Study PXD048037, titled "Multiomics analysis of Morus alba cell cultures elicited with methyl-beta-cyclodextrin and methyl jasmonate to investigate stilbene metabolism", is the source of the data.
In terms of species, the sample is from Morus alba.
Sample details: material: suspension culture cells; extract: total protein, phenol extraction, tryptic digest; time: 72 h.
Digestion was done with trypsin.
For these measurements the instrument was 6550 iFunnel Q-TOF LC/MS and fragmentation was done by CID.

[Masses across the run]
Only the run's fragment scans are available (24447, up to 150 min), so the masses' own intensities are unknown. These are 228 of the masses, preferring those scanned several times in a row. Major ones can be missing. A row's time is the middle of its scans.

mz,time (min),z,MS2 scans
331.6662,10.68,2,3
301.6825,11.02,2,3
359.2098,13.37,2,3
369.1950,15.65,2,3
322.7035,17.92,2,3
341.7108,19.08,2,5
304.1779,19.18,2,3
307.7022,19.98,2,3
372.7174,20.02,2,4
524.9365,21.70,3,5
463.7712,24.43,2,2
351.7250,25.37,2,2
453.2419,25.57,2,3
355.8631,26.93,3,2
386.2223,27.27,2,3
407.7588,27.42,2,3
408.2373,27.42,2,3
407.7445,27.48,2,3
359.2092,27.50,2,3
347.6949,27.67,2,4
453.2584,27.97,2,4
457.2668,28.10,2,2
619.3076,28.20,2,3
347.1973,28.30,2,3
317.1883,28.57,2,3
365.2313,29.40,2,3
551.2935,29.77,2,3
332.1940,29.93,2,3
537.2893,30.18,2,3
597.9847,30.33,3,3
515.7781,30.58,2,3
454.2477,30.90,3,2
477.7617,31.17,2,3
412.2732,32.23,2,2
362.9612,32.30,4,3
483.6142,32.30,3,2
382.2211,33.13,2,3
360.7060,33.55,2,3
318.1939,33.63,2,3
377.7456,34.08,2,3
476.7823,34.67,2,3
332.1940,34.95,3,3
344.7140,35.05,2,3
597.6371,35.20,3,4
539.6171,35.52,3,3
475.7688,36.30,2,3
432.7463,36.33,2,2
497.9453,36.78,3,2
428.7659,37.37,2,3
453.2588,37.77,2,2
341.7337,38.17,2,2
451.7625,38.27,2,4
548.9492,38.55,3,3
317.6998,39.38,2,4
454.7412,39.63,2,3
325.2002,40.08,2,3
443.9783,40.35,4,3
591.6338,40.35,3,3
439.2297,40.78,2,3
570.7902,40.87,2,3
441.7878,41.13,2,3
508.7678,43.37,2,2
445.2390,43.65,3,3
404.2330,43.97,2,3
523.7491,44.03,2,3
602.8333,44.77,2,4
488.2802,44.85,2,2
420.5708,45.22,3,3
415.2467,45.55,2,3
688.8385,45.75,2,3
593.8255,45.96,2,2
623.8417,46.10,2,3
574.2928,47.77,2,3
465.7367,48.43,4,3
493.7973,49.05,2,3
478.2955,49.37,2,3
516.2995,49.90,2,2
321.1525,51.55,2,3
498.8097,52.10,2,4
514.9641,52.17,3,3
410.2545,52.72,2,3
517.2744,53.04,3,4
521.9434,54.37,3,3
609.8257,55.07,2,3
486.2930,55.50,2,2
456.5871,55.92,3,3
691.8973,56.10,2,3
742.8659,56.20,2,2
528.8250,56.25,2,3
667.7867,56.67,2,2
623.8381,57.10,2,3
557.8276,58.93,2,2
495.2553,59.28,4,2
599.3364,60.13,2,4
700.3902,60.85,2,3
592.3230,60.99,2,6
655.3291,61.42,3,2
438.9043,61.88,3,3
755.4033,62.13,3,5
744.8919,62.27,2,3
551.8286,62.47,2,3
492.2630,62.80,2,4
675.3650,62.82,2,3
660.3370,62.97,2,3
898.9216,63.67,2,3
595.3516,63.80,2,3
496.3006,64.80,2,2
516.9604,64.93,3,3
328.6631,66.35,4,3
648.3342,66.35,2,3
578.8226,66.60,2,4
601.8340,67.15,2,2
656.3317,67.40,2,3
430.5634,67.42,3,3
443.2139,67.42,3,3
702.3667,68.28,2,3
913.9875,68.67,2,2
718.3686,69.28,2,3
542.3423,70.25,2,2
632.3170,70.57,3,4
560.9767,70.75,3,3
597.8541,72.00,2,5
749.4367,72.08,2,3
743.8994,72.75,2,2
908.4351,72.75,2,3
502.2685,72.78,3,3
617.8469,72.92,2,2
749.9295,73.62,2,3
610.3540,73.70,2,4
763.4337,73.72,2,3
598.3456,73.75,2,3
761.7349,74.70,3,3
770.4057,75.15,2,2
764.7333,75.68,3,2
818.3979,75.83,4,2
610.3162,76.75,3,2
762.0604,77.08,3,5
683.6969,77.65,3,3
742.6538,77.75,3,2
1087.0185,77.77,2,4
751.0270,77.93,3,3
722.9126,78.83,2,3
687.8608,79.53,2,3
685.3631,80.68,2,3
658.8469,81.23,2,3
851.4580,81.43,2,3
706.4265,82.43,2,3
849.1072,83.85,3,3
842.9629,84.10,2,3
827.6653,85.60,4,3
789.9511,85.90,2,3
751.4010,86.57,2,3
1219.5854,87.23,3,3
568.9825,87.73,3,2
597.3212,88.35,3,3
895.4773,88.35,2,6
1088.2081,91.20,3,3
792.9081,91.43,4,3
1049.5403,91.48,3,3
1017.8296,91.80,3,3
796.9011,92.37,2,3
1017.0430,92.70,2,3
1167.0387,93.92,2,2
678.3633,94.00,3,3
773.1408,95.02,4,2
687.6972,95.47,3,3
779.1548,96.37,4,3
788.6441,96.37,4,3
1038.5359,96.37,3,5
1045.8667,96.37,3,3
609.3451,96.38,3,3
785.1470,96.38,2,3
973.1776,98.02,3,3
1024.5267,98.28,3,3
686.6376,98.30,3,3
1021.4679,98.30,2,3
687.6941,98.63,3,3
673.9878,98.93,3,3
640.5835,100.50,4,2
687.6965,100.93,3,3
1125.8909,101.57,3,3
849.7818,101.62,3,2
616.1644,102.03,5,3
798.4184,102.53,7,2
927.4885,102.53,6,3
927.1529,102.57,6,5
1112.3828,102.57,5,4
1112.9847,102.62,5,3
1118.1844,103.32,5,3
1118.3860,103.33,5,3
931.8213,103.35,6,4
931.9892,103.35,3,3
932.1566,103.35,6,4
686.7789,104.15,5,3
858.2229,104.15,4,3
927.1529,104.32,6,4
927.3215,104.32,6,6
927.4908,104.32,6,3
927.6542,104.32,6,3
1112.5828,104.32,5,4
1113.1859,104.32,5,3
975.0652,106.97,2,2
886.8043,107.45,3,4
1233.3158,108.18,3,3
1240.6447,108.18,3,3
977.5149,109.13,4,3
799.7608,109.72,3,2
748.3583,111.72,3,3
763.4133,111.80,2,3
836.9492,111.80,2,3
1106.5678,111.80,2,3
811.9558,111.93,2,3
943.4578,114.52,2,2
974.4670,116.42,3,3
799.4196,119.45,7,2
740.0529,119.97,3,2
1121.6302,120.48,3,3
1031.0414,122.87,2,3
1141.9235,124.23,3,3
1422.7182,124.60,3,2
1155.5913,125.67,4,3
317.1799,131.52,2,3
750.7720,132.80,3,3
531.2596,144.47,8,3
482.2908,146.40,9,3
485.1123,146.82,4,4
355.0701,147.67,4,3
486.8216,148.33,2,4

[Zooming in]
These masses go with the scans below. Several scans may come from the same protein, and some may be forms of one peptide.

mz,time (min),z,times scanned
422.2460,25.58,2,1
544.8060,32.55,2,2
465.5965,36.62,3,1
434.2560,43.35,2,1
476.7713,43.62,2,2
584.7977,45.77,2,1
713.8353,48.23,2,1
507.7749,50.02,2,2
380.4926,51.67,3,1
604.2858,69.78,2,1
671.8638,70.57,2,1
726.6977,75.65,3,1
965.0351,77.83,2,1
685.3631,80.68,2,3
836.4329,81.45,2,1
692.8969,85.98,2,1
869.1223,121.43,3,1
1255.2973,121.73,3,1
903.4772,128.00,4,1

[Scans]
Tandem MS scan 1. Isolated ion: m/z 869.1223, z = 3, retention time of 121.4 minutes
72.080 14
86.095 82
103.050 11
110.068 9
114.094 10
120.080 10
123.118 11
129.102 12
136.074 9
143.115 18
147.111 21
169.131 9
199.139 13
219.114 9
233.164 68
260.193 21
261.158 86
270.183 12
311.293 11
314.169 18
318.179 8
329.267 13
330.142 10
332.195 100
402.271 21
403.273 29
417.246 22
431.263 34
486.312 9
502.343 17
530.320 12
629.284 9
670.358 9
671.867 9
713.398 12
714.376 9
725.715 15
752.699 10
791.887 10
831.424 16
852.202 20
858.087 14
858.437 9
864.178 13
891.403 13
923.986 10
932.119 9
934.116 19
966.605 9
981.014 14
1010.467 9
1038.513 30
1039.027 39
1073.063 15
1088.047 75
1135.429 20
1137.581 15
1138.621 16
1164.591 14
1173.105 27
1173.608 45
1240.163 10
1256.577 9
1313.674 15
Peak annotations: [(147.111, "y1"), (260.193, "y2"), (402.271, "y4"), (713.398, "y13++"), (981.014, "y17++"), (1038.513, "y18++"), (1088.047, "y19++"), (1137.581, "y20++"), (1173.105, "y21++"), (831.424, "y22+++"), (261.158, "b2"), (332.195, "b3"), (431.263, "b4"), (129.102, "y1-H2O"), (858.437, "y15-NH3++"), (1164.591, "b21-H2O++"), (233.164, "a2"), (219.114, "int(FA)"), (270.183, "int(AVV)"), (314.169, "int(VVD)"), (318.179, "int(FAV)"), (417.246, "int(FAVV)"), (72.080, "immonium V"), (86.095, "immonium L/I"), (120.080, "immonium F"), (1173.608, "y21++ 13C")]
Best hit: LFAVVDDIFC[Carbamidomethyl]LFNGHIENVAALK
Confidence in the match: highly likely

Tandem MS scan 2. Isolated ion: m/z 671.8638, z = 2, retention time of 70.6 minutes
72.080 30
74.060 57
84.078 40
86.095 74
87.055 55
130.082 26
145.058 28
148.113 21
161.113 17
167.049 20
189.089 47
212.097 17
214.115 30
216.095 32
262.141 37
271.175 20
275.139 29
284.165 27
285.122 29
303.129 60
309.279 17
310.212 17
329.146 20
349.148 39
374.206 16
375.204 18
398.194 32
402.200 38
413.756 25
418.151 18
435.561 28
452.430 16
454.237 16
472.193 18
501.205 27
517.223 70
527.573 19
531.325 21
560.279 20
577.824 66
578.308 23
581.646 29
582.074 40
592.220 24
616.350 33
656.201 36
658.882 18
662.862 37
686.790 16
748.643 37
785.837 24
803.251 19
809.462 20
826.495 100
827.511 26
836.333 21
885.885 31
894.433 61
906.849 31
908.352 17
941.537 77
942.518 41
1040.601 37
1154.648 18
Peak annotations: [(262.141, "y2"), (826.495, "y7"), (413.756, "y7++"), (941.537, "y8"), (1040.601, "y9"), (1154.648, "y10"), (577.824, "y10++"), (189.089, "b2"), (303.129, "b3"), (402.200, "b4"), (517.223, "b5"), (809.462, "y7-NH3"), (285.122, "b3-H2O"), (74.060, "a1"), (275.139, "a3"), (374.206, "a4"), (662.862, "precursor-H2O++"), (329.146, "int(NVD)"), (72.080, "immonium V"), (86.095, "immonium L/I"), (87.055, "immonium N")]
Best hit: TSNVDPLQLLDK
Confidence in the match: highly likely

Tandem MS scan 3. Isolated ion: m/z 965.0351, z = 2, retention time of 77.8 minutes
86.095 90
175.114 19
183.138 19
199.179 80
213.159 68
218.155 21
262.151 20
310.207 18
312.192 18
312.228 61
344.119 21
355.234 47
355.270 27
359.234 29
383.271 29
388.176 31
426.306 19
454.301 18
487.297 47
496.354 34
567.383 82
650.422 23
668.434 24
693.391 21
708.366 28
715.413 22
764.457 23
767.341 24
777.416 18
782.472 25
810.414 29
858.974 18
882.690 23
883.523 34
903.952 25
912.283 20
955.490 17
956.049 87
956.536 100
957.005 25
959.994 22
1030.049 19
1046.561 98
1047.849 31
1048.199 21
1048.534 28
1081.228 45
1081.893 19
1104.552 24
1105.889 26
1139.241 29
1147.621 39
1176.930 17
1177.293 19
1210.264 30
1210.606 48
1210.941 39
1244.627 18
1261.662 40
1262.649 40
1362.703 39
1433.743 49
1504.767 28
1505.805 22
Peak annotations: [(359.234, "y3"), (487.297, "y4"), (715.413, "y6"), (1046.561, "y9"), (1147.621, "y10"), (1261.662, "y11"), (1362.703, "y12"), (1433.743, "y13"), (1504.767, "y14"), (858.974, "y16++"), (213.159, "b2"), (312.228, "b3"), (496.354, "b5"), (567.383, "b6"), (668.434, "b7"), (782.472, "b8"), (883.523, "b9"), (1244.627, "y11-NH3"), (708.366, "y13-H2O++"), (650.422, "b7-H2O"), (764.457, "b8-H2O"), (956.049, "precursor-H2O++"), (956.536, "precursor-NH3++"), (355.234, "int(VLAA)"), (86.095, "immonium L/I")]
Best hit: VLVLAATNTPYALDQAIR
Confidence in the match: highly likely

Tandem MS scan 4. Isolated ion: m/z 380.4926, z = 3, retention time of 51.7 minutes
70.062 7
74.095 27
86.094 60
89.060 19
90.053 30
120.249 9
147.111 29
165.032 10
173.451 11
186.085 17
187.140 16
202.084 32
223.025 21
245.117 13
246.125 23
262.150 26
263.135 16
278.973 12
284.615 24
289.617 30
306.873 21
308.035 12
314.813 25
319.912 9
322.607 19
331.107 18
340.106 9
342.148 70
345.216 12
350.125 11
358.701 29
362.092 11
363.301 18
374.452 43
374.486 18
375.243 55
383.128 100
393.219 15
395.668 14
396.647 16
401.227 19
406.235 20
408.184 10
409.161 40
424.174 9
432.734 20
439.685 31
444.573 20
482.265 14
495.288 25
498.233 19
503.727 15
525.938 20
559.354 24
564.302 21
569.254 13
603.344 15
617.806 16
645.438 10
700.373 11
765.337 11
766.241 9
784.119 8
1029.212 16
Peak annotations: none
Best hit: no reliable match

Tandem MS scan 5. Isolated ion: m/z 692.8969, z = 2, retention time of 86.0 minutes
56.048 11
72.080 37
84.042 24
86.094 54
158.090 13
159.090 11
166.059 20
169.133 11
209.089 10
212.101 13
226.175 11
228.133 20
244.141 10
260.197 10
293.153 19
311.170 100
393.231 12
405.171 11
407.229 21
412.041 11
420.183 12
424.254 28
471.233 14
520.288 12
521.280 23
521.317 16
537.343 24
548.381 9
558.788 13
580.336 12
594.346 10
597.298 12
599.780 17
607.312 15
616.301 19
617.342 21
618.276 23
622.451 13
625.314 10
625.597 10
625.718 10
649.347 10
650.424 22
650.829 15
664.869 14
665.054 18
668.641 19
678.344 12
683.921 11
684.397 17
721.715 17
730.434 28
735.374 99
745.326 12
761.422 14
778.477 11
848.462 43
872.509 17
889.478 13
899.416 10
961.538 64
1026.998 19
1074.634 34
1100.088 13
Peak annotations: [(607.312, "y5"), (678.344, "y6"), (735.374, "y7"), (848.462, "y8"), (961.538, "y9"), (1074.634, "y10"), (212.101, "b2"), (311.170, "b3"), (424.254, "b4"), (537.343, "b5"), (650.424, "b6"), (778.477, "b8"), (158.090, "y1-NH3"), (420.183, "y3-NH3"), (293.153, "b3-H2O"), (407.229, "b4-NH3"), (684.397, "precursor-NH3++"), (72.080, "immonium V"), (86.094, "immonium L/I")]
Best hit: NPVIILGAGLFDR
Confidence in the match: highly likely

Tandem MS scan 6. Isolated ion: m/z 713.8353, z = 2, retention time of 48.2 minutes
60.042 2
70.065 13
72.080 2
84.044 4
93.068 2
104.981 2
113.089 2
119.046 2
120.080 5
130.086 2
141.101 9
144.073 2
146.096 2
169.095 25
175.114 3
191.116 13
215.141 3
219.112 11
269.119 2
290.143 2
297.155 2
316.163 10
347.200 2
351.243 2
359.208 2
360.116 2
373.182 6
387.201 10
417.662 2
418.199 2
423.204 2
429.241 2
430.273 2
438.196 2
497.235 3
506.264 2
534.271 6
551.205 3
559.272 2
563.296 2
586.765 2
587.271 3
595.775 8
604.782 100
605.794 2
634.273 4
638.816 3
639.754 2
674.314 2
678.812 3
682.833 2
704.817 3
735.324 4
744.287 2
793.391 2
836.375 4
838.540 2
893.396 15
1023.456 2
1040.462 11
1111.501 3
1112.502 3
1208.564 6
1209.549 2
Peak annotations: none
Best hit: not identified

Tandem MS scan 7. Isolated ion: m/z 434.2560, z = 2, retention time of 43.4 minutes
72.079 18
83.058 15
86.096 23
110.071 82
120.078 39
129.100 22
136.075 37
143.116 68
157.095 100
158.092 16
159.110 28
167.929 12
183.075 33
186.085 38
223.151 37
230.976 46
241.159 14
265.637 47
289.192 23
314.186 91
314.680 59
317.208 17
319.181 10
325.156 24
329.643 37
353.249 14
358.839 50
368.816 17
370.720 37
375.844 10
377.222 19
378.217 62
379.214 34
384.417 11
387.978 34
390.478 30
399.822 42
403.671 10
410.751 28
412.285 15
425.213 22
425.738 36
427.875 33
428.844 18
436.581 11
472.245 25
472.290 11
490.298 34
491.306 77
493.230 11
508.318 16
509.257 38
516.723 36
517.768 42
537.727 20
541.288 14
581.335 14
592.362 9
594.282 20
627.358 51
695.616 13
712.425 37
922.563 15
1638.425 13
Peak annotations: [(377.222, "y3"), (490.298, "y4"), (627.358, "y5"), (314.186, "y5++"), (370.720, "y6++"), (241.159, "b2"), (378.217, "b3"), (491.306, "b4"), (592.362, "b5"), (158.092, "y1-NH3"), (472.290, "y4-H2O"), (425.738, "precursor-NH3++"), (72.079, "immonium V"), (86.096, "immonium L/I"), (110.071, "immonium H")]
Best hit: [Formyl]-VLHITTR
Confidence in the match: highly likely

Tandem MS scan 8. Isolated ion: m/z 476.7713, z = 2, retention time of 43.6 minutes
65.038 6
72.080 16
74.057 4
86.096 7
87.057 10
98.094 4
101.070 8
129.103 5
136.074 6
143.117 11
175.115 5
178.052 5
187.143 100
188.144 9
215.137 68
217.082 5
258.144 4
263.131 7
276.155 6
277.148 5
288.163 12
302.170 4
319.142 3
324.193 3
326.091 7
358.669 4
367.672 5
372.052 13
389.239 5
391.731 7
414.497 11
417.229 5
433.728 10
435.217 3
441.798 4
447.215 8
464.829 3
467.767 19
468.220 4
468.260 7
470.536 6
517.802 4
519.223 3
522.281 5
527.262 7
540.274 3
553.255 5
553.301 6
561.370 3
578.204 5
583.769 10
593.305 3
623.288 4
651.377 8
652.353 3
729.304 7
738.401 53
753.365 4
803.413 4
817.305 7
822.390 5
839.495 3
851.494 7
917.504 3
Peak annotations: [(276.155, "y2"), (389.239, "y3"), (651.377, "y5"), (738.401, "y6"), (851.494, "y7"), (215.137, "b2"), (302.170, "b3"), (129.103, "y1-H2O"), (258.144, "y2-H2O"), (187.143, "a2"), (467.767, "precursor-H2O++"), (468.260, "precursor-NH3++"), (72.080, "immonium V"), (86.096, "immonium L/I"), (136.074, "immonium Y")]
Best hit: TLSVYLEK
Confidence in the match: highly likely

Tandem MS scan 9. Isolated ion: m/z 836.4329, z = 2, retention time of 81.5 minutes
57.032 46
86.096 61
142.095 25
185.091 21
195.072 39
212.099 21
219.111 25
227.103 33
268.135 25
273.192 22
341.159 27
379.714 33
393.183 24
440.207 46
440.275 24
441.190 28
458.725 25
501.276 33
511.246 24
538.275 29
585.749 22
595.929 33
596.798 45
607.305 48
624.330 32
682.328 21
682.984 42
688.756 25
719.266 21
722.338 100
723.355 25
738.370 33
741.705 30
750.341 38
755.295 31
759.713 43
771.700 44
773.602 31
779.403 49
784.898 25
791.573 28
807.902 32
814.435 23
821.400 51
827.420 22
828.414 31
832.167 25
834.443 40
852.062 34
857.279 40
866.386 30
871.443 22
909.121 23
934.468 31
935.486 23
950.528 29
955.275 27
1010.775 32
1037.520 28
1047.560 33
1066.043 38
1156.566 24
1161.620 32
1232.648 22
Peak annotations: [(607.305, "y5"), (722.338, "y6"), (821.400, "y7"), (934.468, "y8"), (1047.560, "y9"), (1161.620, "y10"), (1232.648, "y11"), (779.403, "y14++"), (212.099, "b2"), (440.207, "b4"), (511.246, "b5"), (738.370, "b7"), (950.528, "b9"), (195.072, "b2-NH3"), (834.443, "b8-NH3"), (827.420, "precursor-H2O++"), (624.330, "int(PDLANL)"), (86.096, "immonium L/I")]
Best hit: NPDLANLLVDPEFSK
Confidence in the match: almost certain

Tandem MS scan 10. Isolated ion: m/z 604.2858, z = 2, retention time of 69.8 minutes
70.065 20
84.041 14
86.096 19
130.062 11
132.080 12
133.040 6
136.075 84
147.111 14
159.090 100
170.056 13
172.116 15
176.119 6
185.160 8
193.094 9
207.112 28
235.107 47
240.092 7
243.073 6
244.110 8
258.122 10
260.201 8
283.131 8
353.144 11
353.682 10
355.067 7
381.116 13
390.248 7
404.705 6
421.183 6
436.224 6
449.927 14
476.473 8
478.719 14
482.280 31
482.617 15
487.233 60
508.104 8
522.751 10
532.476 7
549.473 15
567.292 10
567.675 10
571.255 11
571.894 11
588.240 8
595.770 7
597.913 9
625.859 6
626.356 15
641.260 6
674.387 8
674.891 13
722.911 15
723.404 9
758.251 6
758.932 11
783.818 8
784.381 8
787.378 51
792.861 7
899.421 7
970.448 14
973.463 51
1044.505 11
Peak annotations: [(147.111, "y1"), (260.201, "y2"), (567.292, "y4"), (787.378, "y6"), (973.463, "y7"), (487.233, "y7++"), (1044.505, "y8"), (522.751, "y8++"), (235.107, "b2"), (421.183, "b3"), (641.260, "b5"), (478.719, "y7-NH3++"), (207.112, "a2"), (595.770, "precursor-NH3++"), (244.110, "int(WG)"), (258.122, "int(AW)"), (86.096, "immonium L/I"), (136.075, "immonium Y"), (159.090, "immonium W")]
Best hit: YAWGYC[Carbamidomethyl]FIK
Confidence in the match: almost certain

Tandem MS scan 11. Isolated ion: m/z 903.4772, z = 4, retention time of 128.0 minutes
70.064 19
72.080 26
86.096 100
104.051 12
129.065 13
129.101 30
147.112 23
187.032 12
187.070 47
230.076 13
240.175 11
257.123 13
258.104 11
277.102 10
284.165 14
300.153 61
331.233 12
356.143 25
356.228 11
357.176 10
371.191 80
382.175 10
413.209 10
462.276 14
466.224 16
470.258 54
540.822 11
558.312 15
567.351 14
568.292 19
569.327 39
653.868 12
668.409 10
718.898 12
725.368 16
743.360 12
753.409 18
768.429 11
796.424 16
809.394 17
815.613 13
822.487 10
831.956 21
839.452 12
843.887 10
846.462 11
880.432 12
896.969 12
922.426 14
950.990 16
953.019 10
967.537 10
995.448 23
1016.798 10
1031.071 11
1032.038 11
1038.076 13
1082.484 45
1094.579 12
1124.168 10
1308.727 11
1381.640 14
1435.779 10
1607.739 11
Peak annotations: [(147.112, "y1"), (331.233, "y3"), (462.276, "y4"), (809.394, "y7"), (880.432, "y8"), (995.448, "y9"), (1082.484, "y10"), (187.070, "b2"), (300.153, "b3"), (371.191, "b4"), (470.258, "b5"), (569.327, "b6"), (967.537, "b10"), (1308.727, "b13"), (718.898, "b14++"), (831.956, "b16++"), (953.019, "b18++"), (1031.071, "b20++"), (129.101, "y1-H2O"), (129.065, "int(AG)"), (257.123, "int(AGQ)"), (356.143, "int(PEE)"), (356.228, "int(QVK)"), (70.064, "immonium P"), (72.080, "immonium V"), (86.096, "immonium L/I"), (104.051, "immonium M")]
Best hit: DALAVVAEVVNQVKPEEIVGVAGQLSDAESMMALK
Confidence in the match: almost certain

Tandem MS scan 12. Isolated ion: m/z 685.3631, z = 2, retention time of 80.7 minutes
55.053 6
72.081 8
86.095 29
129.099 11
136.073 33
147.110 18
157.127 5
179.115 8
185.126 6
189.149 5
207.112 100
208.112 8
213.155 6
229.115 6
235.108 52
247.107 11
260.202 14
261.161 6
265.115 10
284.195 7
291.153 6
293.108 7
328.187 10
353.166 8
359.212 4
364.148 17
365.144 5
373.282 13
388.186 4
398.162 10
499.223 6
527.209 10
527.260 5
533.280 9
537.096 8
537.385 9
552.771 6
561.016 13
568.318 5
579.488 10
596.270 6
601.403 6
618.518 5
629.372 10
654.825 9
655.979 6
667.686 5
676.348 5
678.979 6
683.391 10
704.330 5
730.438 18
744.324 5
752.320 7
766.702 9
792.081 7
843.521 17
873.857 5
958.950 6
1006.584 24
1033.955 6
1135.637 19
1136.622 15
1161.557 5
Peak annotations: [(147.110, "y1"), (260.202, "y2"), (373.282, "y3"), (601.403, "y5"), (730.438, "y6"), (843.521, "y7"), (1006.584, "y8"), (1135.637, "y9"), (568.318, "y9++"), (235.108, "b2"), (364.148, "b3"), (527.209, "b4"), (207.112, "a2"), (499.223, "a4"), (676.348, "precursor-H2O++"), (86.095, "immonium L/I"), (136.073, "immonium Y")]
Best hit: AYEYIEDILLK
Confidence in the match: almost certain

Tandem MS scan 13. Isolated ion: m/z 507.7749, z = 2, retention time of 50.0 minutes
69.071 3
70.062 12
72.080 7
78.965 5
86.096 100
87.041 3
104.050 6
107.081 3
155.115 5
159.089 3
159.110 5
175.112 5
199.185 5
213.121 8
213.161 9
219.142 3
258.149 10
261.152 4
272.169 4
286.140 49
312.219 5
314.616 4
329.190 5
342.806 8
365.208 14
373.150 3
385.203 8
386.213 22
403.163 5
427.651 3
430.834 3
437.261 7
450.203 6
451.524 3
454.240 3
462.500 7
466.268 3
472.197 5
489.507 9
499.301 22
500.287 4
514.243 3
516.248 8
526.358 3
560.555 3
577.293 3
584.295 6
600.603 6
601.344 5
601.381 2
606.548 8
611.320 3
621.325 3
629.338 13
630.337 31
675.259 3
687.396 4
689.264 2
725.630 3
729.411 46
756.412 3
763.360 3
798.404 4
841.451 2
Peak annotations: [(272.169, "y2"), (329.190, "y3"), (386.213, "y4"), (499.301, "y5"), (630.337, "y6"), (729.411, "y7"), (365.208, "y7++"), (286.140, "b3"), (385.203, "b4"), (516.248, "b5"), (629.338, "b6"), (611.320, "b6-H2O"), (258.149, "a3"), (213.161, "int(IV)"), (70.062, "immonium P"), (72.080, "immonium V"), (86.096, "immonium L/I"), (104.050, "immonium M")]
Best hit: DGIVMLGGPR
Confidence in the match: almost certain

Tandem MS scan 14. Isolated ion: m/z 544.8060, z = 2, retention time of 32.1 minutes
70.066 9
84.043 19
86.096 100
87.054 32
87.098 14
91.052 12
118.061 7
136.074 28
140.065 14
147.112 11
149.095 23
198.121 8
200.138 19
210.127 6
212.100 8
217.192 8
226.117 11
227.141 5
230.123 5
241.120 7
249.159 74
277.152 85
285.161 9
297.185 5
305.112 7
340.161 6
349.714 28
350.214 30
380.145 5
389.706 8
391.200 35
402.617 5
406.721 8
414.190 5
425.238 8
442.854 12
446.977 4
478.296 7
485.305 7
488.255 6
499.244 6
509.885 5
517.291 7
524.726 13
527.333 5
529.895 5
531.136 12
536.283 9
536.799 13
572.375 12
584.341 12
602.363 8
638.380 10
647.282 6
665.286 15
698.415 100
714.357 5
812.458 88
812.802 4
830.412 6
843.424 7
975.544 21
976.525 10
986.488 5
Peak annotations: [(147.112, "y1"), (698.415, "y6"), (349.714, "y6++"), (812.458, "y7"), (975.544, "y8"), (277.152, "b2"), (391.200, "b3"), (488.255, "b4"), (843.424, "b7"), (584.341, "y5-NH3"), (249.159, "a2"), (198.121, "int(PQ-CO)"), (212.100, "int(NP)"), (226.117, "int(PQ)"), (340.161, "int(NPQ)"), (70.066, "immonium P"), (84.043, "immonium Q-NH3"), (86.096, "immonium L/I"), (87.054, "immonium N"), (136.074, "immonium Y"), (87.098, "immonium L/I 13C")]
Best hit: IYNPQVQVK
Confidence in the match: highly likely

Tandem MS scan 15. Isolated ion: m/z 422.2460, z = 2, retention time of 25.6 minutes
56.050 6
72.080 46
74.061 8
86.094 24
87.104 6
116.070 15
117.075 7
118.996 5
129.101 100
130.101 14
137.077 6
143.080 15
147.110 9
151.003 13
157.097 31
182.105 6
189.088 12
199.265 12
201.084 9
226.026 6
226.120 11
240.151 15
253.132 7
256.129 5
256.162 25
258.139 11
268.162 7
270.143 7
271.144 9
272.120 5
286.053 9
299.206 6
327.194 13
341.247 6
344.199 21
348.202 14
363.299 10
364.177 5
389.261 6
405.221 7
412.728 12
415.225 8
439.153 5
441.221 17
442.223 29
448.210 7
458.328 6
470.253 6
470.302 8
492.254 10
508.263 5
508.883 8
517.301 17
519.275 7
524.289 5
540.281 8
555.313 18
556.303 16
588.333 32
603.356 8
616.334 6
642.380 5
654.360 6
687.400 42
Peak annotations: [(147.110, "y1"), (517.301, "y4"), (588.333, "y5"), (687.400, "y6"), (344.199, "y6++"), (157.097, "b2"), (256.162, "b3"), (258.139, "y2-NH3"), (129.101, "a2"), (201.084, "int(AE)"), (72.080, "immonium V"), (86.094, "immonium L/I")]
Best hit: GVVAEIQK
Confidence in the match: more likely than not

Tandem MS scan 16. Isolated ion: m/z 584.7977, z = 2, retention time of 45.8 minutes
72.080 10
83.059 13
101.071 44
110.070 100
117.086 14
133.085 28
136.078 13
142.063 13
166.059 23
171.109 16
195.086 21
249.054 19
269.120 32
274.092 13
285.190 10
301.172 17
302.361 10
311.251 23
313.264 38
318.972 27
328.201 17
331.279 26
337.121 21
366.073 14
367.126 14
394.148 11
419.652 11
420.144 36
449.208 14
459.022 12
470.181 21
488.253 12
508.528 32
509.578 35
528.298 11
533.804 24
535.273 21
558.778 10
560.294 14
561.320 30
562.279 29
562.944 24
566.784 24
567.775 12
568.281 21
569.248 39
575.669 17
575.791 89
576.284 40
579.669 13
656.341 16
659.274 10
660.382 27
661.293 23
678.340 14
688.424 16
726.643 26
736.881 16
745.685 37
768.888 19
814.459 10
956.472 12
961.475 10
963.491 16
Peak annotations: none
Best hit: no confident match

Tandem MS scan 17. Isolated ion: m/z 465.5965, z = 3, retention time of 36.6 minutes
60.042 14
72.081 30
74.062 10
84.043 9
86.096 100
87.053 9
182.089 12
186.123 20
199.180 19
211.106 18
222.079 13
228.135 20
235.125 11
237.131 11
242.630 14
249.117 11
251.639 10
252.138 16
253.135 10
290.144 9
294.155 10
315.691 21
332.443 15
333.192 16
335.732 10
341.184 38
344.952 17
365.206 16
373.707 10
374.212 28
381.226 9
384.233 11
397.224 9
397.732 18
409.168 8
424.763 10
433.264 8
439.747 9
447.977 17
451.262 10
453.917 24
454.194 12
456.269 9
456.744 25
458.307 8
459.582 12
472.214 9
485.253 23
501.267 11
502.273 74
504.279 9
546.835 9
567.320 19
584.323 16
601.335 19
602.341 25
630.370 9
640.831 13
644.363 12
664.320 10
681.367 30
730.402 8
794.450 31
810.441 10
Peak annotations: [(374.212, "y3"), (502.273, "y4"), (251.639, "y4++"), (601.335, "y5"), (567.320, "b5"), (681.367, "b6"), (341.184, "b6++"), (794.450, "b7"), (397.732, "b7++"), (485.253, "y4-NH3"), (584.323, "y5-NH3"), (381.226, "b3-H2O"), (228.135, "int(NL)"), (72.081, "immonium V"), (84.043, "immonium E-H2O"), (86.096, "immonium L/I")]
Best hit: ERLPANLVQAQR
Confidence in the match: highly likely

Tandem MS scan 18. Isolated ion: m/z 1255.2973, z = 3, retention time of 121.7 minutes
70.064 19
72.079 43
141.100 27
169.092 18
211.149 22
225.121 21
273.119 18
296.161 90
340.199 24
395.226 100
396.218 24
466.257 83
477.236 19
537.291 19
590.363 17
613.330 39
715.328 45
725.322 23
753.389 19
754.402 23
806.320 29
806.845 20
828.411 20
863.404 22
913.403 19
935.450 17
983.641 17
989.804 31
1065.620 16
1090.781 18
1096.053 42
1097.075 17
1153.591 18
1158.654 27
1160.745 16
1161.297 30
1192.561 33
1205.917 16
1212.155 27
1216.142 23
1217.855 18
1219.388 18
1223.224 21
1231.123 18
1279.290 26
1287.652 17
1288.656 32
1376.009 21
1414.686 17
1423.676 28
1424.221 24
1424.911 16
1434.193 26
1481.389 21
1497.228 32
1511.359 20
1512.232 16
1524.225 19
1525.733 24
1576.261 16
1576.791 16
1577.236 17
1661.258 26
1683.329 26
Peak annotations: none
Best hit: unknown

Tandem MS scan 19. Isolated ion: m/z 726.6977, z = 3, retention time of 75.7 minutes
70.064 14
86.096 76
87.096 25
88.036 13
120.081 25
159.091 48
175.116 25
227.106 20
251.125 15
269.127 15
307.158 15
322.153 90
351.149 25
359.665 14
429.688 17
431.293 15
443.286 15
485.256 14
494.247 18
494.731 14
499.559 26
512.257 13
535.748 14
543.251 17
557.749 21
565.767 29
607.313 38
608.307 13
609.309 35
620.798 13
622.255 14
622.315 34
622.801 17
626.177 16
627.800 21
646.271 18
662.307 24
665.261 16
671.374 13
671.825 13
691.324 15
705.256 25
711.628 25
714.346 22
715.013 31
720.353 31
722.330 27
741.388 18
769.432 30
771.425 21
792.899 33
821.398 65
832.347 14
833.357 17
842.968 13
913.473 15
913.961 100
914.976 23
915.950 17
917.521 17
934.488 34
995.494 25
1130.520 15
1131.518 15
Peak annotations: [(607.313, "y5"), (722.330, "y6"), (821.398, "y7"), (934.488, "y8"), (914.976, "y16++"), (832.347, "b7"), (1131.518, "b10"), (622.801, "b11++"), (608.307, "y11-H2O++"), (557.749, "b10-NH3++"), (720.353, "b13-NH3++"), (70.064, "immonium P"), (86.096, "immonium L/I"), (120.081, "immonium F")]
Best hit: AYDRNPDLAN[Deamidated]LLVDPEFSK
Confidence in the match: about even
Next best: AYDRN[Deamidated]PDLANLLVDPEFSK - less likely; AYDRNPDLANLLVDPEFSK via the M+1 peak - less likely

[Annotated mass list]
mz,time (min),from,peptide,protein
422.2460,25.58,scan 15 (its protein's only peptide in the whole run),GVVAEIQK (uncertain),"3-hydroxyisobutyryl-CoA hydrolase (W9QGV5), if the peptide is right (rests on one peptide)"
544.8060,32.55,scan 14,IYNPQVQVK,inorganic diphosphatase (W9QRG5)
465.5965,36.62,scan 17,ERLPANLVQAQR,"a variant or close relative of 6-phosphogluconate dehydrogenase, decarboxylating (W9QZ41)"
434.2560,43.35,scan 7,[Formyl]-VLHITTR,40S ribosomal protein S20-2 (W9RZK8)
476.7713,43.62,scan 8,TLSVYLEK,"6-phosphogluconate dehydrogenase, decarboxylating (W9QZ41)"
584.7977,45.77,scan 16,unassigned,-
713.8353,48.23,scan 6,unassigned,-
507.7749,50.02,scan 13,DGIVMLGGPR,Peroxidase (W9SLL6)
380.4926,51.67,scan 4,unassigned,-
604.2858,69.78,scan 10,YAWGYC[Carbamidomethyl]FIK,Endochitinase 1 (W9RW85)
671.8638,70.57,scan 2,TSNVDPLQLLDK,CMK
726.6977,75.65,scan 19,AYDRNPDLAN[Deamidated]LLVDPEFSK (only a guess),"6-phosphogluconate dehydrogenase, decarboxylating (W9QZ41), if the peptide is right"
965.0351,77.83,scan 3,VLVLAATNTPYALDQAIR,Vacuolar protein sorting-associated protein 4 (W9QRN7)
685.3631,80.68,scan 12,AYEYIEDILLK,"6-phosphogluconate dehydrogenase, decarboxylating (W9QZ41)"
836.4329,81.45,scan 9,NPDLANLLVDPEFSK,"6-phosphogluconate dehydrogenase, decarboxylating (W9QZ41)"
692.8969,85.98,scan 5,NPVIILGAGLFDR,NADH dehydrogenase [ubiquinone] iron-sulfur protein 1 (W9RU22)
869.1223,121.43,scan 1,LFAVVDDIFC[Carbamidomethyl]LFNGHIENVAALK,DUF3700 domain-containing protein (W9S8D5)
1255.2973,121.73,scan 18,unassigned,-
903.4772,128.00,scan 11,DALAVVAEVVNQVKPEEIVGVAGQLSDAESMMALK,NADH dehydrogenase [ubiquinone] iron-sulfur protein 1 (W9RU22)

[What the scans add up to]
- Scans 5 and 11: 2 peptides of NADH dehydrogenase [ubiquinone] iron-sulfur protein 1 (L484_004948, W9RU22, Morus notabilis). These scans cover residues 367-401 and 515-527 of its 749 residues.
- Scans 8, 9, 12 and 17: 4 peptides of 6-phosphogluconate dehydrogenase, decarboxylating (L484_026532, W9QZ41, Morus notabilis) or of its close relatives. Scan 19 may belong here too.